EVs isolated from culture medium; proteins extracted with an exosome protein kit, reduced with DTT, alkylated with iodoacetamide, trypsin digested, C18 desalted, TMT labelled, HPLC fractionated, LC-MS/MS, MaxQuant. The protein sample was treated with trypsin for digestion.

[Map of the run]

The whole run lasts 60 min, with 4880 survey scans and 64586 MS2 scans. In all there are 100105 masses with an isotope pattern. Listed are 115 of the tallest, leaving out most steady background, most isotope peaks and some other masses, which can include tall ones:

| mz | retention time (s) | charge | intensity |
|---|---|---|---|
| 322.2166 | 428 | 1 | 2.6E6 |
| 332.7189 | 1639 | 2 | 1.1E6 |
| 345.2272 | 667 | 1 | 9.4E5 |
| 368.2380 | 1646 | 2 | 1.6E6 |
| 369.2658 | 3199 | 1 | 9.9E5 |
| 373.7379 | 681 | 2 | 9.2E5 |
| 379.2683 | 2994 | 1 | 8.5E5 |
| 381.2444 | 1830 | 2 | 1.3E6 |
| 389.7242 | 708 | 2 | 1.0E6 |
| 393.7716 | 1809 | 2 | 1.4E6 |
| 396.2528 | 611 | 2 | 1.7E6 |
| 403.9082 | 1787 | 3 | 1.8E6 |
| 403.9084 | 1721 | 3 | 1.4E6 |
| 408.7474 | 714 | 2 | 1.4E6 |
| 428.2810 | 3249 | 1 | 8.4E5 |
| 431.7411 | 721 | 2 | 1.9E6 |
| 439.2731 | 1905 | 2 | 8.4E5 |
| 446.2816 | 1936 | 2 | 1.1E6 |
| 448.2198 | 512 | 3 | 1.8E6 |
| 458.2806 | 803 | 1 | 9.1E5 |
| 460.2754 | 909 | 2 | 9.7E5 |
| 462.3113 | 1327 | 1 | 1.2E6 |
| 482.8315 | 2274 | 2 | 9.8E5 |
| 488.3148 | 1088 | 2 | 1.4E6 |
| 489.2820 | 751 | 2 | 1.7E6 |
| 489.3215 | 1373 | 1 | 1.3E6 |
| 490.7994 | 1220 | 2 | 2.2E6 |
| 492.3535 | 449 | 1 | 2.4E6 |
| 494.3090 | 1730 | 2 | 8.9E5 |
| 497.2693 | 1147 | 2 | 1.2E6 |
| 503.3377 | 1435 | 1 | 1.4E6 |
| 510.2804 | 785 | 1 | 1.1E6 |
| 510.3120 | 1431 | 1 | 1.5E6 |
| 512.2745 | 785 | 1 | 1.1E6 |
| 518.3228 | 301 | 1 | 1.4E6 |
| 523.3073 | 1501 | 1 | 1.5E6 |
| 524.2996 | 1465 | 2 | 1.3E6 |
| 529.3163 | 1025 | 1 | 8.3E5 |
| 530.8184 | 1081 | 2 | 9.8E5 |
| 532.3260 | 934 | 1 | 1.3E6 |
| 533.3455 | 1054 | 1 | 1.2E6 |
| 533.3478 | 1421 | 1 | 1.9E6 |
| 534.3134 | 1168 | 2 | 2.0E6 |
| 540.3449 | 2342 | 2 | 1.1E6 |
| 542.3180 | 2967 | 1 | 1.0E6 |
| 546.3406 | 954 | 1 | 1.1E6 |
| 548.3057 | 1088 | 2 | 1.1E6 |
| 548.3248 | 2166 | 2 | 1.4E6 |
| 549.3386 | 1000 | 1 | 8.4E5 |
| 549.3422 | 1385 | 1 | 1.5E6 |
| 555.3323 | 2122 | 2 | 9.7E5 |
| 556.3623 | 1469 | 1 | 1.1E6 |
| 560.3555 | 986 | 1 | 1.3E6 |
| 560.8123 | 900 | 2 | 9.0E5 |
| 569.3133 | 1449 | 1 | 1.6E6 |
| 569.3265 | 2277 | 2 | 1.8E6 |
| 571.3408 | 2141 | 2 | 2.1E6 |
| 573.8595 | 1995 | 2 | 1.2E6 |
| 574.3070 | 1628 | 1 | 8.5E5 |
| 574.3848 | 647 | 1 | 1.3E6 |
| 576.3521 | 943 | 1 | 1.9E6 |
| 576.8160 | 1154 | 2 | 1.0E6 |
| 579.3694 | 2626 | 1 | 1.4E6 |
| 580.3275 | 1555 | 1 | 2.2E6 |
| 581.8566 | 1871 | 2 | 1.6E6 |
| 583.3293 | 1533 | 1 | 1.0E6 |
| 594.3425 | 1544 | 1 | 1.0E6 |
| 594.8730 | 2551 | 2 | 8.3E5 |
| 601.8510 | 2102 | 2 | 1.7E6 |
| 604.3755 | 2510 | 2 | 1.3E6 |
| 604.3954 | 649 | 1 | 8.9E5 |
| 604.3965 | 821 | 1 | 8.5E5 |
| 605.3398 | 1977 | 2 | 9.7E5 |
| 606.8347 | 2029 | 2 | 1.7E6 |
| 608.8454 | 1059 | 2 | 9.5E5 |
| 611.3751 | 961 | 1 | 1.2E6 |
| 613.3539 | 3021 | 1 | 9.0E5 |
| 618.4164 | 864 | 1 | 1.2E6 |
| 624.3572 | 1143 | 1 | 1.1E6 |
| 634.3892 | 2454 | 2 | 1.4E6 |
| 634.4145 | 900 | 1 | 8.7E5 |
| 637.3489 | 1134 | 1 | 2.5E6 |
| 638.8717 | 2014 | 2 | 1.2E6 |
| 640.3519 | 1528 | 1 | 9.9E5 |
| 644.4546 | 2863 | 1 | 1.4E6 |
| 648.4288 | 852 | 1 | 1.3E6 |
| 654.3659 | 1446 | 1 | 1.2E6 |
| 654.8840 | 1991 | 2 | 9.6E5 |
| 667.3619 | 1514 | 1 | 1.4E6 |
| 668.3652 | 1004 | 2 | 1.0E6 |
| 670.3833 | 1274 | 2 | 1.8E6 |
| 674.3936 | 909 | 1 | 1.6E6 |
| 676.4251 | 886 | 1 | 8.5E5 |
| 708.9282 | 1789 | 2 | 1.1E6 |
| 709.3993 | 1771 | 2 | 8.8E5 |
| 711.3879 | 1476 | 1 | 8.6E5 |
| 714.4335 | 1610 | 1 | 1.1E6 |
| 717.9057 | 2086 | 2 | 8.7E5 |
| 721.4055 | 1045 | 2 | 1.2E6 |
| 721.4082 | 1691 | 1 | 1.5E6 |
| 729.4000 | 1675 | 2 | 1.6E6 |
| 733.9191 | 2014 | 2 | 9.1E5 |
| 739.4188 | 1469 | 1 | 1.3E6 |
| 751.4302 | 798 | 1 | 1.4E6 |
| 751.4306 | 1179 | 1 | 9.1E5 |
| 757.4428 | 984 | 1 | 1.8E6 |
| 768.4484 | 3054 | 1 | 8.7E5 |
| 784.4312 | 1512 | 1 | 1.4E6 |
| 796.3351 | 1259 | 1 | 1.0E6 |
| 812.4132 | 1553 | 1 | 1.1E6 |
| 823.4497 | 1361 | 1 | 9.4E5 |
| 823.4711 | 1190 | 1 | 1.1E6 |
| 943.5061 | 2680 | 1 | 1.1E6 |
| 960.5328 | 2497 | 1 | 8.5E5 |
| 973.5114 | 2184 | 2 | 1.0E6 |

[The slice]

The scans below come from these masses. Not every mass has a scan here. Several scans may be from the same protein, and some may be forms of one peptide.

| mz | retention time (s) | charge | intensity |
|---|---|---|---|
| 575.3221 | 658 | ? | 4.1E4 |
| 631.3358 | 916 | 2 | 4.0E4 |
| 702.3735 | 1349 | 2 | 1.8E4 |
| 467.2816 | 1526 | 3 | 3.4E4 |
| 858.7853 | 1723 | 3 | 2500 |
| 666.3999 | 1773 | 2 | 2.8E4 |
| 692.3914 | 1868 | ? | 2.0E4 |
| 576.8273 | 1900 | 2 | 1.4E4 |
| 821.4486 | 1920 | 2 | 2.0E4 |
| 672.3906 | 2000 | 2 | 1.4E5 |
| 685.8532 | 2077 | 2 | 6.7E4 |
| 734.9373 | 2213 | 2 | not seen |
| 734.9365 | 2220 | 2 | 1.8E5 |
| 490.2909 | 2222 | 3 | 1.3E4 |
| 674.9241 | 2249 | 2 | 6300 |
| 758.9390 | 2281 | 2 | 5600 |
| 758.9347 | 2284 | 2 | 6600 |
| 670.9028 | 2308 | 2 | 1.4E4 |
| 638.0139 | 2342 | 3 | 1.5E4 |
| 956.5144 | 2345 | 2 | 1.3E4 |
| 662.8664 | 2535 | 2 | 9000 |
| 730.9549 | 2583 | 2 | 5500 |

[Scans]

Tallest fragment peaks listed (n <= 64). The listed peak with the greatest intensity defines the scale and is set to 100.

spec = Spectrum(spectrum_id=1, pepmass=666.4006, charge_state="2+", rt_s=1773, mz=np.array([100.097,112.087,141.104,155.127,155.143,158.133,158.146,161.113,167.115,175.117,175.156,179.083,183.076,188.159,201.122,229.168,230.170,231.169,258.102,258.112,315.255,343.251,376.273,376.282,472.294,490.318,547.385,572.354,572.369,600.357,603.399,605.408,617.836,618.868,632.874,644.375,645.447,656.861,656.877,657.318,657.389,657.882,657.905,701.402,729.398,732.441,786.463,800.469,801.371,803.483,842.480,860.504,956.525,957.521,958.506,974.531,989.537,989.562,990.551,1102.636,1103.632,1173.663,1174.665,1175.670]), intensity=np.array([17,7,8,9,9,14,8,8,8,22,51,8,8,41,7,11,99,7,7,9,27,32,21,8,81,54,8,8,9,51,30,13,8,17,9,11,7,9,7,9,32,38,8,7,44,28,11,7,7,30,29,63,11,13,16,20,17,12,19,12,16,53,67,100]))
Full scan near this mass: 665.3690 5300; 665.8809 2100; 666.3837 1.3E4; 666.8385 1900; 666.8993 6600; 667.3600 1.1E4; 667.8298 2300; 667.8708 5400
Match: [+229.1629]-LEGAEINK[+229.1629], 0.99
Source protein: Kinesin-like protein (HaLaN_06528, A0A699YNF9, Haematococcus lacustris)
Fragment assignments:
- intact tag, 230.170
- a1, 315.255
- b1, 343.251
- y1, 376.273
- b2, 472.294
- y2, 490.318
- b4, 600.357
- y3, 603.399
- precursor-H2O++, 657.389
- precursor-NH3++, 657.882
- a5, 701.402
- b5, 729.398
- y4, 732.441
- y5-NH3, 786.463
- y5, 803.483
- b6, 842.480
- y6, 860.504
- b7, 956.525
- b7 iso1, 957.521
- y7, 989.537

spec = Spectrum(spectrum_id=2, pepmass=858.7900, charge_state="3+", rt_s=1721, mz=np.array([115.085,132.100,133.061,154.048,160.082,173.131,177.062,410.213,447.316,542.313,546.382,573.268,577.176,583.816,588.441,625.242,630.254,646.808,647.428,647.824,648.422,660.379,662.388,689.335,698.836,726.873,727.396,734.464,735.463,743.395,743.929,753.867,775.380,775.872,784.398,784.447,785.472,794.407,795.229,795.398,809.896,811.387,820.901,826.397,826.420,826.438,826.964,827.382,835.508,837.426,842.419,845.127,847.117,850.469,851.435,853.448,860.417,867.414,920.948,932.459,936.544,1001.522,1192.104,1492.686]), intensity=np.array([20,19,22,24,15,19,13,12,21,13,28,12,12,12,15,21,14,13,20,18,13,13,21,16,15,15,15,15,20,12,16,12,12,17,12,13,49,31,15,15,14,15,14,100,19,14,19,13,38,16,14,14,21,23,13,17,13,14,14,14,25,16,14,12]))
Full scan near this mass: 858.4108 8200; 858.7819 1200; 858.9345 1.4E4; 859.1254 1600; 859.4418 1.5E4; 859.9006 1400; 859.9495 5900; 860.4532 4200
Match: [+229.1629]-ASLQGVSM[+15.9949]QM[+15.9949]TTAATTSTVAK[+229.1629], 0.90
Source protein: Uncharacterized protein (HaLaN_09660, A0A699ZDX9, Haematococcus lacustris)
Fragment assignments:
- y2, 447.316
- y3, 546.382
- y4, 647.428
- y5, 734.464
- b6, 785.472
- y6, 835.508
- b8-H2O, 1001.522

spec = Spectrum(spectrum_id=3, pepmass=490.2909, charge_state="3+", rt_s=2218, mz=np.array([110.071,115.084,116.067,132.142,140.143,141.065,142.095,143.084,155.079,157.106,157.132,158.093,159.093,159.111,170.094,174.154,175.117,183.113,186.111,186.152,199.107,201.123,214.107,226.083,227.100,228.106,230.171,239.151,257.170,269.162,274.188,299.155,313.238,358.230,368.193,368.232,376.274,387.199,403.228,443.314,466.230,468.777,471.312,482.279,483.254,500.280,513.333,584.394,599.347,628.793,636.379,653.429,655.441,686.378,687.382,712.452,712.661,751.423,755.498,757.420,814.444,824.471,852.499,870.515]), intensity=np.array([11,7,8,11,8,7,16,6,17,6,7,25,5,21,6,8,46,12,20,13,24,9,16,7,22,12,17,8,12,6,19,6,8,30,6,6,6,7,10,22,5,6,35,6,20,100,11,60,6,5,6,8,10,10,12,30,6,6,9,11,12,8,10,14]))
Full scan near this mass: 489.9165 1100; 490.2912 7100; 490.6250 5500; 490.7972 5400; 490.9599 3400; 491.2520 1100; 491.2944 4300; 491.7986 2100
Match: [+229.1629]-QLLAGASVPEVR, 0.99
Source protein: NAD(P)-binding protein (HaLaN_16466, A0A699ZBM0, Haematococcus lacustris)
Fragment assignments:
- y1-H2O, 157.106
- y1-NH3, 158.093
- y1, 175.117
- int(PE-CO), 199.107
- int(PE), 227.100
- intact tag, 230.171
- y2, 274.188
- b1, 358.230
- y3, 403.228
- a2, 443.314
- b2, 471.312
- y4-H2O, 482.279
- y4-NH3, 483.254
- y4, 500.280
- b3, 584.394
- y5, 599.347
- b4, 655.441
- y6, 686.378
- b5, 712.452
- y7, 757.420
- y8, 814.444
- b7-H2O, 852.499
- b7, 870.515

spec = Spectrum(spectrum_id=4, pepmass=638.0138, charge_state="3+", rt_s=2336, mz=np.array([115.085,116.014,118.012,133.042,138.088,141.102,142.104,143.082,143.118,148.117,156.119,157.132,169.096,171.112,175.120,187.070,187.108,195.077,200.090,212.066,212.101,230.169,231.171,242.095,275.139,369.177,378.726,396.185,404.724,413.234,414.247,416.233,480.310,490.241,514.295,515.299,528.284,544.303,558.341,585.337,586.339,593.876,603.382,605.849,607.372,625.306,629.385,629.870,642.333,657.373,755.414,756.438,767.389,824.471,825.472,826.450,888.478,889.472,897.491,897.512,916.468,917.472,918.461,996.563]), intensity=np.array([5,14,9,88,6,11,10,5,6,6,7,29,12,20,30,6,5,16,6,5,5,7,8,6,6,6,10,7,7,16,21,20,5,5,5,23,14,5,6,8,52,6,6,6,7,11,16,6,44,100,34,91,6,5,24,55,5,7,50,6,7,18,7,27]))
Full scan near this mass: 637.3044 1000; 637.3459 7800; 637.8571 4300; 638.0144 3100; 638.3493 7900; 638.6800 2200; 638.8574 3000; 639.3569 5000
Match: [+229.1629]-ADVAAVC[+57.0215]VAALNNPAAR, 0.99
Source protein: NAD(P)-binding protein (HaLaN_16466, A0A699ZBM0, Haematococcus lacustris)
Fragment assignments:
- int(AA-CO), 115.085
- imm. C(cam), 133.042
- int(PA-CO), 141.102
- int(AA), 143.082
- int(VA-CO), 143.118
- int(PA), 169.096
- int(VA), 171.112
- y1, 175.120
- int(NP), 212.101
- intact tag, 230.169
- y4, 414.247
- b2, 416.233
- b3, 515.299
- y5, 528.284
- a4, 558.341
- b4, 586.339
- y6-NH3, 625.306
- a5, 629.385
- y6, 642.333
- b5, 657.373
- y7, 755.414
- b6, 756.438
- y8, 826.450
- a7, 888.478
- y9, 897.491
- b7, 916.468
- y10, 996.563

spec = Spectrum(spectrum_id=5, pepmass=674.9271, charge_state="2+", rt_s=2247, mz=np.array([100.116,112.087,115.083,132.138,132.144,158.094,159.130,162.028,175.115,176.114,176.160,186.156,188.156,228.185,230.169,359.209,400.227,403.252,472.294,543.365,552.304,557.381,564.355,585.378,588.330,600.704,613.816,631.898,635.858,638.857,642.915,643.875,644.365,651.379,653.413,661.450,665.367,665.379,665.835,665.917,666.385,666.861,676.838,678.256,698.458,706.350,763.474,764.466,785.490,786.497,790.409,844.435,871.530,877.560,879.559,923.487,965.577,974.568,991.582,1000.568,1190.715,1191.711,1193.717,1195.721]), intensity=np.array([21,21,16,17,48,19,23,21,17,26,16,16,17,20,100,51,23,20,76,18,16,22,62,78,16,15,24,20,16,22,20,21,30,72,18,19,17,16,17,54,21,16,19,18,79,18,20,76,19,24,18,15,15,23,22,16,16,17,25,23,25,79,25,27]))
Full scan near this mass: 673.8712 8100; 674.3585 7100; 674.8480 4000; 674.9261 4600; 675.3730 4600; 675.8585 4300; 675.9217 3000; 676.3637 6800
Match: [+229.1629]-ELLLSSTK[+229.1629], 0.98
Source protein: Chloride channel protein (HaLaN_11870, A0A699Z8T9, Haematococcus lacustris)
Fragment assignments:
- intact tag, 230.169
- b1, 359.209
- b2, 472.294
- a3, 557.381
- y3, 564.355
- b3, 585.378
- y4, 651.379
- precursor-H2O++, 665.917
- b4, 698.458
- y5, 764.466
- b5, 785.490
- y6, 877.560

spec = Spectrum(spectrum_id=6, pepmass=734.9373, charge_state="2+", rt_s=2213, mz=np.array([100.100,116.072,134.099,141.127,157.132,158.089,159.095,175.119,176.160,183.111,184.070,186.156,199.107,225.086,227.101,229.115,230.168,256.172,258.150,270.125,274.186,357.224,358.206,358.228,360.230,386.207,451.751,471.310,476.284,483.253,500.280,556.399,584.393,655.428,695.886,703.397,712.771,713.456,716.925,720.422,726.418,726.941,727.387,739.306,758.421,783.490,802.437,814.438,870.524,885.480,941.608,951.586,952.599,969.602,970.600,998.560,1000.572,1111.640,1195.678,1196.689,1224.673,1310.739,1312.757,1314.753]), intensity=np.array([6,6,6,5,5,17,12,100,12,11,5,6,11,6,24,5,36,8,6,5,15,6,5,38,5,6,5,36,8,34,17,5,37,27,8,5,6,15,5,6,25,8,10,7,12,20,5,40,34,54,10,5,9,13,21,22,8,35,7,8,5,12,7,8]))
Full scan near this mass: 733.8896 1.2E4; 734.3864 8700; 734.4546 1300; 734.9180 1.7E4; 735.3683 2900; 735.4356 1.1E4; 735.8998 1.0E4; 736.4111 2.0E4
The same neutral mass as scan 3, at another charge and at about the same time. Shared peaks include that scan's b2, b3, b4, b7, y1, y2, y4 and y8.
Match: [+229.1629]-QLLAGASVPEVR, 0.99
Source protein: NAD(P)-binding protein (HaLaN_16466, A0A699ZBM0, Haematococcus lacustris)
Fragment assignments:
- y1, 175.119
- int(PE-CO), 199.107
- int(PE), 227.101
- int(EV), 229.115
- intact tag, 230.168
- y2, 274.186
- b1, 358.228
- y3-NH3, 386.207
- b2, 471.310
- y4-NH3, 483.253
- y4, 500.280
- a3, 556.399
- b3, 584.393
- b4, 655.428
- precursor-NH3++, 726.418
- b6, 783.490
- y8, 814.438
- b7, 870.524
- y9, 885.480
- b8-H2O, 951.586
- b8, 969.602
- y10, 998.560
- y11, 1111.640
- b10, 1195.678
- b10 iso1, 1196.689

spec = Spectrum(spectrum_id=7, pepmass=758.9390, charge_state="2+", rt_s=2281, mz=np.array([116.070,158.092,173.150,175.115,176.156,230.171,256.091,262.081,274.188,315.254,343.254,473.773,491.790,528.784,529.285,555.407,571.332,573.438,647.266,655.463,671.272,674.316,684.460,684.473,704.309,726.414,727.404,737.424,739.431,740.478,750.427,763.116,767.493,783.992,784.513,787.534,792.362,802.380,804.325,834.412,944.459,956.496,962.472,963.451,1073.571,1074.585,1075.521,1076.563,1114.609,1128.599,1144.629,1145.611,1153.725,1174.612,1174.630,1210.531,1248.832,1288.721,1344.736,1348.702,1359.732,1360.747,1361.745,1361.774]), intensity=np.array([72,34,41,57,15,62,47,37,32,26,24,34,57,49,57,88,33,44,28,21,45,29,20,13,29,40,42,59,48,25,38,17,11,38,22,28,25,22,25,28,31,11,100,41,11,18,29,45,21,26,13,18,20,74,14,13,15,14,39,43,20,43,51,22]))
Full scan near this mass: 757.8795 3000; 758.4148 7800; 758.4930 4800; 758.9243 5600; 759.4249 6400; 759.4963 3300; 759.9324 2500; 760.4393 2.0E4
Match: [+229.1629]-LVLQTC[+57.0215]EAVVR, 0.99
Source protein: Queuosine 5'-phosphate N-glycosylase/hydrolase (HaLaN_16535, A0A699ZE76, Haematococcus lacustris)
Fragment assignments:
- y1-NH3, 158.092
- intact tag, 230.171
- y2, 274.188
- b1, 343.254
- b3, 555.407
- precursor-NH3++, 750.427
- b5-NH3, 767.493
- b5, 784.513
- y7, 834.412
- y8-H2O, 944.459
- y8, 962.472
- b8, 1144.629
- y10, 1174.630

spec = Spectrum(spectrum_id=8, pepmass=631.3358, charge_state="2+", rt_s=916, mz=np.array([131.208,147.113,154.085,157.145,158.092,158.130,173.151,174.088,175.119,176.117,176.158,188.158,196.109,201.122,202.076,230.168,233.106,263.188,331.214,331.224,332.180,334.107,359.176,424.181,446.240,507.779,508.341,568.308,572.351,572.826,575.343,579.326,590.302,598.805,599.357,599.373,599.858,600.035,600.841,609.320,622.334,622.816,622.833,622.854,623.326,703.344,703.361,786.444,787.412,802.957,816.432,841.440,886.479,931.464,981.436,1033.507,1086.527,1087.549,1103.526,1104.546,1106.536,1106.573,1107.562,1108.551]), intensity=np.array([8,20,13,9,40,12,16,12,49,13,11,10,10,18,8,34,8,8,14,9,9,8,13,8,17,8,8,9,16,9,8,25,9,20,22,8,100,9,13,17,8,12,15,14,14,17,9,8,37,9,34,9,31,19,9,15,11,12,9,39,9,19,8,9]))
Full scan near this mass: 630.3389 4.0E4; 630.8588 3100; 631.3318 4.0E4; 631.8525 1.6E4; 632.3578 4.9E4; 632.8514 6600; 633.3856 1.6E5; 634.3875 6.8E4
Match: [+229.1629]-TDINGGVNSR, 0.80
Source protein: Uncharacterized protein (HaLaN_21196, A0A699ZYX0, Haematococcus lacustris), if the peptide is right
Fragment assignments:
- y1-NH3, 158.092
- y1, 175.119
- intact tag, 230.168
- b1, 331.214
- b2, 446.240
- precursor-H2O++, 622.334
- precursor-NH3++, 622.833
- y7, 703.344
- b6, 787.412
- y8, 816.432
- b7, 886.479
- y9, 931.464
- b9, 1087.549

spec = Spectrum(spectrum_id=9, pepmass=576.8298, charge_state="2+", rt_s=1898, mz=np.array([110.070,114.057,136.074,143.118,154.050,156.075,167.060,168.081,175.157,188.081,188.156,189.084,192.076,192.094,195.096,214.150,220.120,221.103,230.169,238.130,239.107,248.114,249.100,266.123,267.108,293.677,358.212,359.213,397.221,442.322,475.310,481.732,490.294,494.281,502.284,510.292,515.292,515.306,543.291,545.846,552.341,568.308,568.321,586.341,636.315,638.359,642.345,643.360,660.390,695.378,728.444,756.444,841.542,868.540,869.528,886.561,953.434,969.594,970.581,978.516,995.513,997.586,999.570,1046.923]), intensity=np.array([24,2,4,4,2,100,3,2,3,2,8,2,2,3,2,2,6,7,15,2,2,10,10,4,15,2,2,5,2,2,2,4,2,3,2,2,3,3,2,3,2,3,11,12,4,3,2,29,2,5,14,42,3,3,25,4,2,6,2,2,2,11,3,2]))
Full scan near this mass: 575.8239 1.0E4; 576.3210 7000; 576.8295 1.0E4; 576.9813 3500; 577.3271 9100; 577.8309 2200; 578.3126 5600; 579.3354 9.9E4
Match: [+229.1629]-EVGAGLLQH, 0.99
Source protein: Queuosine 5'-phosphate N-glycosylase/hydrolase (HaLaN_16535, A0A699ZE76, Haematococcus lacustris)
Fragment assignments:
- imm. H, 110.070
- y1, 156.075
- intact tag, 230.169
- y2-H2O, 266.123
- y2-NH3, 267.108
- b1, 359.213
- y3, 397.221
- b3, 515.306
- precursor-NH3++, 568.321
- b4, 586.341
- y6, 638.359
- b5, 643.360
- y7, 695.378
- a6, 728.444
- b6, 756.444
- b7, 869.528
- a8, 969.594
- b8, 997.586

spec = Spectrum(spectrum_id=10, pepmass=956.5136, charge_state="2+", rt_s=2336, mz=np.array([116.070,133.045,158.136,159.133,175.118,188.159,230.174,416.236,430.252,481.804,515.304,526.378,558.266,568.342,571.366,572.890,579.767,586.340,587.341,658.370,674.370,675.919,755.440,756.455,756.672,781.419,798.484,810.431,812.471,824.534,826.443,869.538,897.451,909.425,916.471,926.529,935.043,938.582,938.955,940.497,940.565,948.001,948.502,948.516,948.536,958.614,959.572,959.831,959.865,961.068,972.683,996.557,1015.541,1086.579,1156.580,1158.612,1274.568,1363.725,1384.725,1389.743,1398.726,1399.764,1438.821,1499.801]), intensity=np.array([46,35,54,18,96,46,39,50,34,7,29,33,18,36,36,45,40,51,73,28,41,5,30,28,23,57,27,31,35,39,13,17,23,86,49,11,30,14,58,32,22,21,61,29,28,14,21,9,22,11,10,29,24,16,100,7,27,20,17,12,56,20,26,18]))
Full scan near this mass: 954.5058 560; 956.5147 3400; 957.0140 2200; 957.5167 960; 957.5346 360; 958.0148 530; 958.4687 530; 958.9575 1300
The same neutral mass as scan 4, at another charge and at about the same time. Shared peaks include scan 4's b2, b3, b4, b6, b7, y1, y8 and y10.
Match: [+229.1629]-ADVAAVC[+57.0215]VAALNNPAAR, 0.99
Source protein: NAD(P)-binding protein (HaLaN_16466, A0A699ZBM0, Haematococcus lacustris)
Fragment assignments:
- y1, 175.118
- b2, 416.236
- b3, 515.304
- b4, 586.340
- b6, 756.455
- y8, 826.443
- b7, 916.471
- precursor-NH3++, 948.001
- y10, 996.557
- b8, 1015.541
- b9, 1086.579
- y11, 1156.580
- b12, 1384.725

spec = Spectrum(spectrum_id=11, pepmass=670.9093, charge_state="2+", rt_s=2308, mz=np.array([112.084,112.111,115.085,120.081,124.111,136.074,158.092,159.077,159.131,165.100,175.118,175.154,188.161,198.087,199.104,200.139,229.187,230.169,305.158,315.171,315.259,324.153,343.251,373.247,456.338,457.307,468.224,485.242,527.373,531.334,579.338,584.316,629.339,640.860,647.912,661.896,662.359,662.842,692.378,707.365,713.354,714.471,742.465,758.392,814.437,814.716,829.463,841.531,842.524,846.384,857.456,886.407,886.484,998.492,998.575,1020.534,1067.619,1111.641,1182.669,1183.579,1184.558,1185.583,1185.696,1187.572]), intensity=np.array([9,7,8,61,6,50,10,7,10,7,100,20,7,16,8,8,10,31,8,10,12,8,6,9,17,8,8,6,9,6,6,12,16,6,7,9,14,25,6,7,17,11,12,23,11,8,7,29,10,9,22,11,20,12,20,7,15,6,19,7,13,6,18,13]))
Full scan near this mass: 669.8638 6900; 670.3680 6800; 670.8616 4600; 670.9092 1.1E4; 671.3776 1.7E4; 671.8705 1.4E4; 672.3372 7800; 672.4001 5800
Against scan 3, the neutral mass is about 128.05 Da lighter. The peaks in common include scan 3's y1 and y8. Shifted by that mass: that scan's b3 to 456.338 (b2 here), b7 to 742.465 (b6 here).
Match: [+229.1629]-LLAGASVPEVR, 0.99
Source protein: NAD(P)-binding protein (HaLaN_16466, A0A699ZBM0, Haematococcus lacustris)
Fragment assignments:
- y1-NH3, 158.092
- y1, 175.118
- intact tag, 230.169
- a1, 315.259
- b1, 343.251
- b2, 456.338
- b3, 527.373
- precursor-H2O++, 661.896
- a6, 714.471
- b6, 742.465
- y8, 814.437
- b7, 841.531
- y10, 998.575
- b9, 1067.619

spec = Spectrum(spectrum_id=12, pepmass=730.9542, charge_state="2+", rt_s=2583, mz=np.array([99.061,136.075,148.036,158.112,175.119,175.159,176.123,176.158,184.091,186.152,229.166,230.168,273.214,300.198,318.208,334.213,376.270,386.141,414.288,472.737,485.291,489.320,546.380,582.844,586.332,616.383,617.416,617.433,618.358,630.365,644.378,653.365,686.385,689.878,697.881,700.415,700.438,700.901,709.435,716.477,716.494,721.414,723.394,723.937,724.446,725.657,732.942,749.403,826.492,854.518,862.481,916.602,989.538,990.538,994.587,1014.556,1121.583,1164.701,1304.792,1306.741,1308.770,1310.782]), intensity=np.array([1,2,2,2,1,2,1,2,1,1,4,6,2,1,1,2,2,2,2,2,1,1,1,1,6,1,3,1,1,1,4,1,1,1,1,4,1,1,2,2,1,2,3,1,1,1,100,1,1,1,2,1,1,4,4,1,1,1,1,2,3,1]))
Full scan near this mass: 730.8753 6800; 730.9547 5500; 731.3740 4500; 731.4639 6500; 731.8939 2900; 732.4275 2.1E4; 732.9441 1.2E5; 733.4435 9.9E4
Match: [+229.1629]-SDLVSLAAVK[+229.1629], 0.60
Source protein: Uncharacterized protein (HaLaN_03344, A0A699YEC8, Haematococcus lacustris), if the peptide is right
Fragment assignments:
- intact tag, 230.168
- y1, 376.270
- y3, 546.380
- a4, 616.383
- y4, 617.416
- b4, 644.378
- b6-H2O, 826.492
- y7, 916.602

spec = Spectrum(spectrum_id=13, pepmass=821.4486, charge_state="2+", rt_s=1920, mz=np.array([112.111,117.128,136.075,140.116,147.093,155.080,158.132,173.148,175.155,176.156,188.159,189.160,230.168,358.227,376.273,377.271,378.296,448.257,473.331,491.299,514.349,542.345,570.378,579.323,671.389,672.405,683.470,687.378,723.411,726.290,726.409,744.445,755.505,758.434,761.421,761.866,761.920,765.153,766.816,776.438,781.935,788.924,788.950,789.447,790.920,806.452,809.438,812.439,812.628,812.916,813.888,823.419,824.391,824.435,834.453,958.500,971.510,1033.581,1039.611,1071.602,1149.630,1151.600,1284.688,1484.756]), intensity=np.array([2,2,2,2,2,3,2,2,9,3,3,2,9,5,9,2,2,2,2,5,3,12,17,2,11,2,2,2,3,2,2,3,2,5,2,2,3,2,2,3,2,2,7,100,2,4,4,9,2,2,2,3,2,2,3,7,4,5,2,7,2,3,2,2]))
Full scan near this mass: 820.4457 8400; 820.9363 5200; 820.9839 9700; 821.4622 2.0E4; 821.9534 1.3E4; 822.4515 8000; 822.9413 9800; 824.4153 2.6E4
Match: [+229.1629]-QAIEYGM[+15.9949]IDK[+229.1629], 0.99
Source protein: ATP-dependent Clp protease proteolytic subunit (HaLaN_08009, A0A699YSY9, Haematococcus lacustris)
Fragment assignments:
- imm. Y, 136.075
- intact tag, 230.168
- b1, 358.227
- y1, 376.273
- y2, 491.299
- a3, 514.349
- b3, 542.345
- b4, 671.389
- y5-CH4SO, 744.445
- precursor-CH4SO++, 789.447
- a5, 806.452
- precursor-H2O++, 812.439
- b5, 834.453
- y6, 971.510
- y8-CH4SO, 1149.630
- b8, 1151.600

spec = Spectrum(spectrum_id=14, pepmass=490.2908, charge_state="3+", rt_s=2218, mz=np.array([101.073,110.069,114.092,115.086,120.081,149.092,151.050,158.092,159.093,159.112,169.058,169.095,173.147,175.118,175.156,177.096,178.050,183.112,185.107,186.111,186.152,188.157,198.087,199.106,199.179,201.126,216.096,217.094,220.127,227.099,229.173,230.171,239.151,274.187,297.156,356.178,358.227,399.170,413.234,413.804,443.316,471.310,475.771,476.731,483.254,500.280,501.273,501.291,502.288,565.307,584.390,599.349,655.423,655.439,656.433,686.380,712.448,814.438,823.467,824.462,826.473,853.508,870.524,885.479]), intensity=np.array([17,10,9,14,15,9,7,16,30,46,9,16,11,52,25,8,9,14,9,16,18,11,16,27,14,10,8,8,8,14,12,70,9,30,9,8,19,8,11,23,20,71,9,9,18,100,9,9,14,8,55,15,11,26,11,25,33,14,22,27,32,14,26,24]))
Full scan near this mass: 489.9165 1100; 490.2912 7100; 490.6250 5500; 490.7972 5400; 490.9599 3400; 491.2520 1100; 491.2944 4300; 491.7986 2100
Same precursor as scan 3 and at about the same time. Recurring here: that scan's b5, b7, y1, y2, y4, y5, y6 and y8.
Match: [+229.1629]-QLLAGASVPEVR, 0.99
Source protein: NAD(P)-binding protein (HaLaN_16466, A0A699ZBM0, Haematococcus lacustris)
Fragment assignments:
- y1-NH3, 158.092
- y1, 175.118
- int(GAS-H2O), 198.087
- int(GAS), 216.096
- intact tag, 230.171
- y2, 274.187
- b1, 358.227
- a2, 443.316
- b2, 471.310
- y4-NH3, 483.254
- y4, 500.280
- b3, 584.390
- y5, 599.349
- b4, 655.439
- y6, 686.380
- b5, 712.448
- y8, 814.438
- b7-NH3, 853.508
- b7, 870.524
- y9, 885.479

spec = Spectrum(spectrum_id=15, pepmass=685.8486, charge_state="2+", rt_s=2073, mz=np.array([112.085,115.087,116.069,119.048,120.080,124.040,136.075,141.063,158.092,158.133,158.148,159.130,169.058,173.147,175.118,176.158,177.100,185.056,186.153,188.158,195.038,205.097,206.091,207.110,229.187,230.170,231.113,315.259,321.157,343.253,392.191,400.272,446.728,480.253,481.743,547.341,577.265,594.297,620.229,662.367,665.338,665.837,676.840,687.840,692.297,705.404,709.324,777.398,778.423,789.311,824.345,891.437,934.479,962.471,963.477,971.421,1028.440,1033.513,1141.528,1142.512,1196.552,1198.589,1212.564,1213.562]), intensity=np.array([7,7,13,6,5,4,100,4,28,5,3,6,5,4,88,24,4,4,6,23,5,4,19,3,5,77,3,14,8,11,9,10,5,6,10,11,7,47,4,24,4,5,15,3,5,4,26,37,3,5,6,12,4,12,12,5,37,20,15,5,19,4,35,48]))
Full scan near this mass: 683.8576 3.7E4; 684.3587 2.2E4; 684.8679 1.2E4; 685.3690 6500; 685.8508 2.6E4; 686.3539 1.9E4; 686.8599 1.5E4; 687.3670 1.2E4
Match: [+229.1629]-LGFDDNAAYR, 0.99
Source protein: Succinate--CoA ligase [ADP-forming] subunit beta, mitochondrial (HaLaN_30125, A0A6A0AFS9, Haematococcus lacustris)
Fragment assignments:
- imm. R-NH3, 112.085
- imm. F, 120.080
- imm. Y, 136.075
- y1-NH3, 158.092
- y1, 175.118
- int(GF-CO), 177.100
- int(GF), 205.097
- intact tag, 230.170
- a1, 315.259
- y2-NH3, 321.157
- b1, 343.253
- y3-NH3, 392.191
- b2, 400.272
- y4, 480.253
- b3, 547.341
- y5-NH3, 577.265
- y5, 594.297
- b4, 662.367
- precursor-H2O++, 676.840
- y6-NH3, 692.297
- y6, 709.324
- b5, 777.398
- y7, 824.345
- b6, 891.437
- a7, 934.479
- b7, 962.471
- b7 iso1, 963.477
- y8, 971.421
- y9, 1028.440
- b8, 1033.513

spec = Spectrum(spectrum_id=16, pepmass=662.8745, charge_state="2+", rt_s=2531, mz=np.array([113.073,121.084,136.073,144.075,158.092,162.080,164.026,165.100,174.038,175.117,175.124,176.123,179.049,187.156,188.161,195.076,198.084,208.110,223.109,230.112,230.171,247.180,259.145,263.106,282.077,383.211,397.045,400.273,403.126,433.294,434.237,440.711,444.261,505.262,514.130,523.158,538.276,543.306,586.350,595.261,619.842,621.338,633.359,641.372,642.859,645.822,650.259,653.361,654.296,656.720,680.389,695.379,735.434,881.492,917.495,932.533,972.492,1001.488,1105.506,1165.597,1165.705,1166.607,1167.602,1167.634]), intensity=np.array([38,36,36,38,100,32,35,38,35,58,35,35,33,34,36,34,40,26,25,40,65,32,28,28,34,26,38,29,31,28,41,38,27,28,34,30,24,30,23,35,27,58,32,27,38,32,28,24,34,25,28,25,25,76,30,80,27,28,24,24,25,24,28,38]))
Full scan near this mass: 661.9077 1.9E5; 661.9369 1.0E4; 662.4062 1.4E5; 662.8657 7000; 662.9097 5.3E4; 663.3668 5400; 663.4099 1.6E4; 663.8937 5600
Match: [+229.1629]-YVEIFPATR, 0.95
Source protein: RRM domain-containing protein (HaLaN_22077, A0A699ZXE2, Haematococcus lacustris)
Fragment assignments:
- imm. Y, 136.073
- y1-NH3, 158.092
- y1, 175.117
- intact tag, 230.171
- y2-NH3, 259.145
- y4, 444.261
- b3, 621.338
- b5, 881.492
- y8, 932.533

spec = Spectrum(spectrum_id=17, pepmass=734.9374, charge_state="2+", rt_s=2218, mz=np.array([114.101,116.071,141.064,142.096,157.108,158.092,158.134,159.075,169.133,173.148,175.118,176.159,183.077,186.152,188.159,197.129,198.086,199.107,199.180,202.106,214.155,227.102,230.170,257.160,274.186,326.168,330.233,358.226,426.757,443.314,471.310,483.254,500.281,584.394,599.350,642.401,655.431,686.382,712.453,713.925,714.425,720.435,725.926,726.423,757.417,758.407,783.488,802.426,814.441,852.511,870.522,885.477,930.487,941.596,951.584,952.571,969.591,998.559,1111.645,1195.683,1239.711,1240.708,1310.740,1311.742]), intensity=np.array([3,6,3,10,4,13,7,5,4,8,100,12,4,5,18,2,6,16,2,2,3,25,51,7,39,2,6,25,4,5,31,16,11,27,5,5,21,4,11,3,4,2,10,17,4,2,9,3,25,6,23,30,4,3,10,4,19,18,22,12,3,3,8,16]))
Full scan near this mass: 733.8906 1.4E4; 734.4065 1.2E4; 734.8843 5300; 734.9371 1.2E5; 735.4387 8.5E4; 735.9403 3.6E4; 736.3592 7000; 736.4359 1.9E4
Same precursor as scan 6 and at about the same time. Recurring here: scan 6's b10, y1, y2, y4, y8, y9, y10 and y11.
Match: [+229.1629]-QLLAGASVPEVR, 0.99
Source protein: NAD(P)-binding protein (HaLaN_16466, A0A699ZBM0, Haematococcus lacustris)
Fragment assignments:
- int(AS-H2O), 141.064
- y1-H2O, 157.108
- y1-NH3, 158.092
- int(AS), 159.075
- int(VP-CO), 169.133
- y1, 175.118
- int(VP), 197.129
- int(PE-CO), 199.107
- int(PE), 227.102
- intact tag, 230.170
- y2-NH3, 257.160
- y2, 274.186
- int(VPE), 326.168
- a1, 330.233
- b1, 358.226
- a2, 443.314
- b2, 471.310
- y4-NH3, 483.254
- y4, 500.281
- b3, 584.394
- y5, 599.350
- b4, 655.431
- y6, 686.382
- b5, 712.453
- precursor-H2O++, 725.926
- precursor-NH3++, 726.423
- y7, 757.417
- b6, 783.488
- y8, 814.441
- b7-H2O, 852.511
- b7, 870.522
- y9, 885.477
- a8, 941.596
- b8-H2O, 951.584
- b8-NH3, 952.571
- b8, 969.591
- y10, 998.559
- y11, 1111.645
- b10, 1195.683

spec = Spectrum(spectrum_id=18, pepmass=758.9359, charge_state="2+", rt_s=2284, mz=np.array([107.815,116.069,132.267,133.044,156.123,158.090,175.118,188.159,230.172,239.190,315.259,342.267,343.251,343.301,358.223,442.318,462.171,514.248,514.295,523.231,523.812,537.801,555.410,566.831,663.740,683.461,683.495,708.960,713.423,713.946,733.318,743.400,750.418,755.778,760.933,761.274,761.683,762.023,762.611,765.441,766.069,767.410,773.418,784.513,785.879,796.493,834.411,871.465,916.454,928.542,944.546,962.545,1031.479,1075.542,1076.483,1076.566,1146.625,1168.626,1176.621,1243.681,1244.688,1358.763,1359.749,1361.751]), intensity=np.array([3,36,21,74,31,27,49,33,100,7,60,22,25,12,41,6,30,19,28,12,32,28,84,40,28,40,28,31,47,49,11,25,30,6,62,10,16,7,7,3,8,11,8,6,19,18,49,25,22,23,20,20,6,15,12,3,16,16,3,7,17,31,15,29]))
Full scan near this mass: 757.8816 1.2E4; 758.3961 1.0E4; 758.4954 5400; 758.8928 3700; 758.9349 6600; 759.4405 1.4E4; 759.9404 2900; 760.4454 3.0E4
Same precursor as scan 7 and at about the same time. The peaks in common include that scan's b1, b3, b5 and y7.
Match: [+229.1629]-LVLQTC[+57.0215]EAVVR, 0.99
Source protein: Queuosine 5'-phosphate N-glycosylase/hydrolase (HaLaN_16535, A0A699ZE76, Haematococcus lacustris)
Fragment assignments:
- y1-NH3, 158.090
- y1, 175.118
- a1, 315.259
- b1, 343.251
- b2, 442.318
- b3, 555.410
- b4, 683.461
- precursor-NH3++, 750.418
- b5, 784.513
- y7, 834.411
- b6, 944.546
- y9, 1075.542
- b9, 1243.681

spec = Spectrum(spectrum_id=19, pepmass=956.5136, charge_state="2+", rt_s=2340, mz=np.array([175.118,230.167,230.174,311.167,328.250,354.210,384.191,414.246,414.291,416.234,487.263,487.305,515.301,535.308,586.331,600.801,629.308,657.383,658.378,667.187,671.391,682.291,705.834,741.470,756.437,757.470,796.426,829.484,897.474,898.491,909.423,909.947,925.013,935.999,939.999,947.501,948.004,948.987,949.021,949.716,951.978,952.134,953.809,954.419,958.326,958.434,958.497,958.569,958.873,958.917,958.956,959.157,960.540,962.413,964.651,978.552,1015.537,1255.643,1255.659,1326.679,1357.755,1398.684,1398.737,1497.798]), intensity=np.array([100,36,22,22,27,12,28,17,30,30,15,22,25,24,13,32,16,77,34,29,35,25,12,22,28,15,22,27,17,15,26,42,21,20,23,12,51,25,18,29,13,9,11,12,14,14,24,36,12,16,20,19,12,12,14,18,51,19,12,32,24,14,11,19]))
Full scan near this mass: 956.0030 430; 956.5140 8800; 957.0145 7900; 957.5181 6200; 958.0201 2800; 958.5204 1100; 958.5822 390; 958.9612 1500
Same precursor as scan 10 and at about the same time. Recurring here: that scan's b2, b3, b4, b6, b8 and y1.
Match: [+229.1629]-ADVAAVC[+57.0215]VAALNNPAAR, 0.99
Source protein: NAD(P)-binding protein (HaLaN_16466, A0A699ZBM0, Haematococcus lacustris)
Fragment assignments:
- y1, 175.118
- intact tag, 230.167
- y4, 414.246
- b2, 416.234
- a3, 487.305
- b3, 515.301
- b4, 586.331
- b5, 657.383
- b6, 756.437
- y9, 897.474
- precursor-H2O++, 947.501
- precursor-NH3++, 948.004
- b8, 1015.537
- y12, 1255.659
- y13, 1326.679

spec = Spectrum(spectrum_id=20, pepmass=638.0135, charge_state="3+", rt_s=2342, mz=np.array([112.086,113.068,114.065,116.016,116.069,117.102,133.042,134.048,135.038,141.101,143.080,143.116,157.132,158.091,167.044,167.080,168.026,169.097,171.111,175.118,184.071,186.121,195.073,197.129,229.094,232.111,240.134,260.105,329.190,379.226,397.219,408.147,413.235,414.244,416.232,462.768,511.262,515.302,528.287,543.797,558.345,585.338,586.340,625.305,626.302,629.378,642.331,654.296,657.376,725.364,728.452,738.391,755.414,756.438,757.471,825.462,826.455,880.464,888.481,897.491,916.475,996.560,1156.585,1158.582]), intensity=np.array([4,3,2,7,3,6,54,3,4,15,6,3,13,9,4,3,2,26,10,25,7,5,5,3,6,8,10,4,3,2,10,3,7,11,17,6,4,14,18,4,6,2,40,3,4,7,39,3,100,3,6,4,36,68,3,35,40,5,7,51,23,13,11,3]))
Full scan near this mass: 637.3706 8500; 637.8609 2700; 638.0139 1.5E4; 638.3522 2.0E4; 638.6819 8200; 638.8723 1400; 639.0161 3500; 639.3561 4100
The same precursor as scan 4 and at about the same time. Recurring here: that scan's y1, y4, y5, y6, y7, y8, y9 and y10.
Match: [+229.1629]-ADVAAVC[+57.0215]VAALNNPAAR, 0.99
Source protein: NAD(P)-binding protein (HaLaN_16466, A0A699ZBM0, Haematococcus lacustris)
Fragment assignments:
- imm. R-NH3, 112.086
- imm. C(cam), 133.042
- imm. C(cam) iso1, 134.048
- int(PA-CO), 141.101
- int(AA), 143.080
- int(VA-CO), 143.116
- y1-NH3, 158.091
- int(PA), 169.097
- int(VA), 171.111
- y1, 175.118
- int(NN), 229.094
- int(VC[+57.0215]-CO), 232.111
- int(PAA), 240.134
- int(VC[+57.0215]), 260.105
- y4-NH3, 397.219
- y4, 414.244
- b2, 416.232
- y5-NH3, 511.262
- b3, 515.302
- y5, 528.287
- a4, 558.345
- b4, 586.340
- y6-NH3, 625.305
- a5, 629.378
- y6, 642.331
- b5, 657.376
- a6, 728.452
- y7-NH3, 738.391
- y7, 755.414
- b6, 756.438
- y8, 826.455
- y9-NH3, 880.464
- a7, 888.481
- y9, 897.491
- b7, 916.475
- y10, 996.560
- y11, 1156.585

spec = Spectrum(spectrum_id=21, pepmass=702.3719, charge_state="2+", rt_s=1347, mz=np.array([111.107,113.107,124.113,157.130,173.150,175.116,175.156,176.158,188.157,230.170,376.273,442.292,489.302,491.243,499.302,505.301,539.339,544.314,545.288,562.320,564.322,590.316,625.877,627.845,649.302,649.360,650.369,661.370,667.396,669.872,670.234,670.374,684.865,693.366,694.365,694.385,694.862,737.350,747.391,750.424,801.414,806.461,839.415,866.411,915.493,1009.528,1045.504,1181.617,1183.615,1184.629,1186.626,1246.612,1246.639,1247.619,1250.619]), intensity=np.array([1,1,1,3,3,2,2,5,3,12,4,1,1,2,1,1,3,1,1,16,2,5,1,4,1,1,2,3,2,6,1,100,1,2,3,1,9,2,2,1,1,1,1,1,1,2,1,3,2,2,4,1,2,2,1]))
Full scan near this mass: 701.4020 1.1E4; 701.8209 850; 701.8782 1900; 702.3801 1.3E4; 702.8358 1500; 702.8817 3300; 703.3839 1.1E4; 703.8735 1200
Match: [+229.1629]-TC[+57.0215]VM[+15.9949]QYK[+229.1629], 0.75
Source protein: WD_REPEATS_REGION domain-containing protein (HaLaN_12500, A0A699ZB86, Haematococcus lacustris), if the peptide is right
Fragment assignments:
- intact tag, 230.170
- y1, 376.273
- b2, 491.243
- y2, 539.339
- a3, 562.320
- b3, 590.316
- y3-NH3, 650.369
- y3, 667.396
- precursor-CH4SO++, 670.374
- precursor-H2O++, 693.366
- b4, 737.350
- b5-CH4SO, 801.414
- y6-CH4SO, 1009.528

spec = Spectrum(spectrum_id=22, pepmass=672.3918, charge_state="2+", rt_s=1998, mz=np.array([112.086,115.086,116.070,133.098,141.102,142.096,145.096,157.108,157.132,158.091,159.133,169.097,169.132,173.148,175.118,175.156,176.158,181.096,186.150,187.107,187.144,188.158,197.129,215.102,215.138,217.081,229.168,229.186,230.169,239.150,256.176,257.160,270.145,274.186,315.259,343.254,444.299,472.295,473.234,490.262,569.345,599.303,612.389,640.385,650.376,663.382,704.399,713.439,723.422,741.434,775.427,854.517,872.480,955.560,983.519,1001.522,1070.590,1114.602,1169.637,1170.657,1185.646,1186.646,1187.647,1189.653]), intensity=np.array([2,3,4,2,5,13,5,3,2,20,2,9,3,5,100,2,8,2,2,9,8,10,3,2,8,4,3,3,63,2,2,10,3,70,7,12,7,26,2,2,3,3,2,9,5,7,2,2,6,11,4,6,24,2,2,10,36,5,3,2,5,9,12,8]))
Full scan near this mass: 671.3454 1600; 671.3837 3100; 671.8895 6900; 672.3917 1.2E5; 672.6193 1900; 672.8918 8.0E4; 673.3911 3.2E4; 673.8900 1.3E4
Match: [+229.1629]-IEPATITDVR, 0.99
Source protein: Signal recognition particle subunit SRP68 (HaLaN_23245, A0A6A0A141, Haematococcus lacustris)
Fragment assignments:
- imm. R-NH3, 112.086
- int(PA-CO), 141.102
- y1-H2O, 157.108
- y1-NH3, 158.091
- int(PA), 169.097
- y1, 175.118
- int(DV-CO), 187.107
- int(TI-CO), 187.144
- int(TI-H2O), 197.129
- int(DV), 215.102
- int(TI), 215.138
- int(TD), 217.081
- intact tag, 230.169
- y2-H2O, 256.176
- y2-NH3, 257.160
- int(PAT), 270.145
- y2, 274.186
- a1, 315.259
- b1, 343.254
- a2, 444.299
- b2, 472.295
- y4-NH3, 473.234
- y4, 490.262
- b3, 569.345
- int(PATITD), 599.303
- a4, 612.389
- b4, 640.385
- precursor-H2O++, 663.382
- y6, 704.399
- a5, 713.439
- b5-H2O, 723.422
- b5, 741.434
- y7, 775.427
- b6, 854.517
- y8, 872.480
- b7, 955.560
- y9-H2O, 983.519
- y9, 1001.522
- b8, 1070.590

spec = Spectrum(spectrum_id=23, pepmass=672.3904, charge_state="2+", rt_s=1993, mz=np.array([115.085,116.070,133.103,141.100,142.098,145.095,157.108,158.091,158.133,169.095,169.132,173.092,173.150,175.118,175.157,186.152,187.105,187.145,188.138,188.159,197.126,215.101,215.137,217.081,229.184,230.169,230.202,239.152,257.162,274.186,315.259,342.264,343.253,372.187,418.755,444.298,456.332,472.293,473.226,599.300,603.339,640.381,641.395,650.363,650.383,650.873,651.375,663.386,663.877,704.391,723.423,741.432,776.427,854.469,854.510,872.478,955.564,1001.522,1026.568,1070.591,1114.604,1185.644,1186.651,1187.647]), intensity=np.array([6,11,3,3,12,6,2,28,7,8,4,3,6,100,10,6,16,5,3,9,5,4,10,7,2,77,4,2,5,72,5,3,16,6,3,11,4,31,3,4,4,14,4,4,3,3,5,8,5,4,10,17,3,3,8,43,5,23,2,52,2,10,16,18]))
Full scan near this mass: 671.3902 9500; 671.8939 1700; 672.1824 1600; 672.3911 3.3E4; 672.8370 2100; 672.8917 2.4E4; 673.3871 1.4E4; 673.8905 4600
The same precursor as scan 22 and at about the same time. Shared peaks include scan 22's b6, b7, b8, y1, y2, y6, y8 and y9.
Match: [+229.1629]-IEPATITDVR, 0.99
Source protein: Signal recognition particle subunit SRP68 (HaLaN_23245, A0A6A0A141, Haematococcus lacustris)
Fragment assignments:
- int(PA-CO), 141.100
- int(AT-CO), 145.095
- y1-H2O, 157.108
- y1-NH3, 158.091
- int(PA), 169.095
- int(AT), 173.092
- y1, 175.118
- int(DV-CO), 187.105
- int(TI-CO), 187.145
- int(TI-H2O), 197.126
- int(DV), 215.101
- int(TI), 215.137
- int(TD), 217.081
- intact tag, 230.169
- y2-NH3, 257.162
- y2, 274.186
- a1, 315.259
- b1, 343.253
- y3-NH3, 372.187
- a2, 444.298
- b2, 472.293
- int(PATITD), 599.300
- y5, 603.339
- b4, 640.381
- precursor-H2O++, 663.386
- precursor-NH3++, 663.877
- y6, 704.391
- b5-H2O, 723.423
- b5, 741.432
- y8-H2O, 854.469
- b6, 854.510
- y8, 872.478
- b7, 955.564
- y9, 1001.522
- b8, 1070.591

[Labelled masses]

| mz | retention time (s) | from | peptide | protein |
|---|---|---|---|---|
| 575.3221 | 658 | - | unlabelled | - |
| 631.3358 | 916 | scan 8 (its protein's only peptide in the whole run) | [+229.1629]-TDINGGVNSR (uncertain) | Uncharacterized protein (A0A699ZYX0), if the peptide is right (rests on one peptide) |
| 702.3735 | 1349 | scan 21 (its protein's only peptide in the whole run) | [+229.1629]-TC[+57.0215]VM[+15.9949]QYK[+229.1629] (uncertain) | WD_REPEATS_REGION domain-containing protein (A0A699ZB86), if the peptide is right (rests on one peptide) |
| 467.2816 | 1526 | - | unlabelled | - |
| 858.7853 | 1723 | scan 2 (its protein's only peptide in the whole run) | [+229.1629]-ASLQGVSM[+15.9949]QM[+15.9949]TTAATTSTVAK[+229.1629] | Uncharacterized protein (A0A699ZDX9) (rests on one peptide) |
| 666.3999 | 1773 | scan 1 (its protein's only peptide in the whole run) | [+229.1629]-LEGAEINK[+229.1629] | Kinesin-like protein (A0A699YNF9) (rests on one peptide) |
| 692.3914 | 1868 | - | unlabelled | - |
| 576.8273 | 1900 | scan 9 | [+229.1629]-EVGAGLLQH | Queuosine 5'-phosphate N-glycosylase/hydrolase (A0A699ZE76) |
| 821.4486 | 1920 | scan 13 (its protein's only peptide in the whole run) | [+229.1629]-QAIEYGM[+15.9949]IDK[+229.1629] | ATP-dependent Clp protease proteolytic subunit (A0A699YSY9) (rests on one peptide) |
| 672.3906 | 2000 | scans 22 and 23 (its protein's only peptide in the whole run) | [+229.1629]-IEPATITDVR | Signal recognition particle subunit SRP68 (A0A6A0A141) (rests on one peptide) |
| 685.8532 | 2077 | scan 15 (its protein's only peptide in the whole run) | [+229.1629]-LGFDDNAAYR | Succinate--CoA ligase [ADP-forming] subunit beta, mitochondrial (A0A6A0AFS9) (rests on one peptide) |
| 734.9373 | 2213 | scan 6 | [+229.1629]-QLLAGASVPEVR | NAD(P)-binding protein (A0A699ZBM0) |
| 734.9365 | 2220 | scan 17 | [+229.1629]-QLLAGASVPEVR | NAD(P)-binding protein (A0A699ZBM0) |
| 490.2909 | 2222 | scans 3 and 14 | [+229.1629]-QLLAGASVPEVR | NAD(P)-binding protein (A0A699ZBM0) |
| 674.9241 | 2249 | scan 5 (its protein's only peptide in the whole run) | [+229.1629]-ELLLSSTK[+229.1629] | Chloride channel protein (A0A699Z8T9) (rests on one peptide) |
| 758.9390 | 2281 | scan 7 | [+229.1629]-LVLQTC[+57.0215]EAVVR | Queuosine 5'-phosphate N-glycosylase/hydrolase (A0A699ZE76) |
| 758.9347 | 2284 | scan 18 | [+229.1629]-LVLQTC[+57.0215]EAVVR | Queuosine 5'-phosphate N-glycosylase/hydrolase (A0A699ZE76) |
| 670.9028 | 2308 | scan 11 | [+229.1629]-LLAGASVPEVR | NAD(P)-binding protein (A0A699ZBM0) |
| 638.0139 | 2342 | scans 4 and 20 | [+229.1629]-ADVAAVC[+57.0215]VAALNNPAAR | NAD(P)-binding protein (A0A699ZBM0) |
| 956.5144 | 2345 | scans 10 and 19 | [+229.1629]-ADVAAVC[+57.0215]VAALNNPAAR | NAD(P)-binding protein (A0A699ZBM0) |
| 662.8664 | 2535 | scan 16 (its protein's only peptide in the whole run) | [+229.1629]-YVEIFPATR | RRM domain-containing protein (A0A699ZXE2) (rests on one peptide) |
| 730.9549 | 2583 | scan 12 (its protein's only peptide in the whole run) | [+229.1629]-SDLVSLAAVK[+229.1629] (uncertain) | Uncharacterized protein (A0A699YEC8), if the peptide is right (rests on one peptide) |

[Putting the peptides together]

- Scans 3, 4, 6, 10, 11, 14, 17, 19 and 20: 3 peptides of NAD(P)-binding protein (HaLaN_16466, A0A699ZBM0, Haematococcus lacustris). These scans cover residues 19-30 and 144-160 of its 193 residues.
- Scans 7, 9 and 18: 2 peptides of Queuosine 5'-phosphate N-glycosylase/hydrolase (HaLaN_16535, A0A699ZE76, Haematococcus lacustris). These scans cover residues 5-15 and 141-149 of its 446 residues.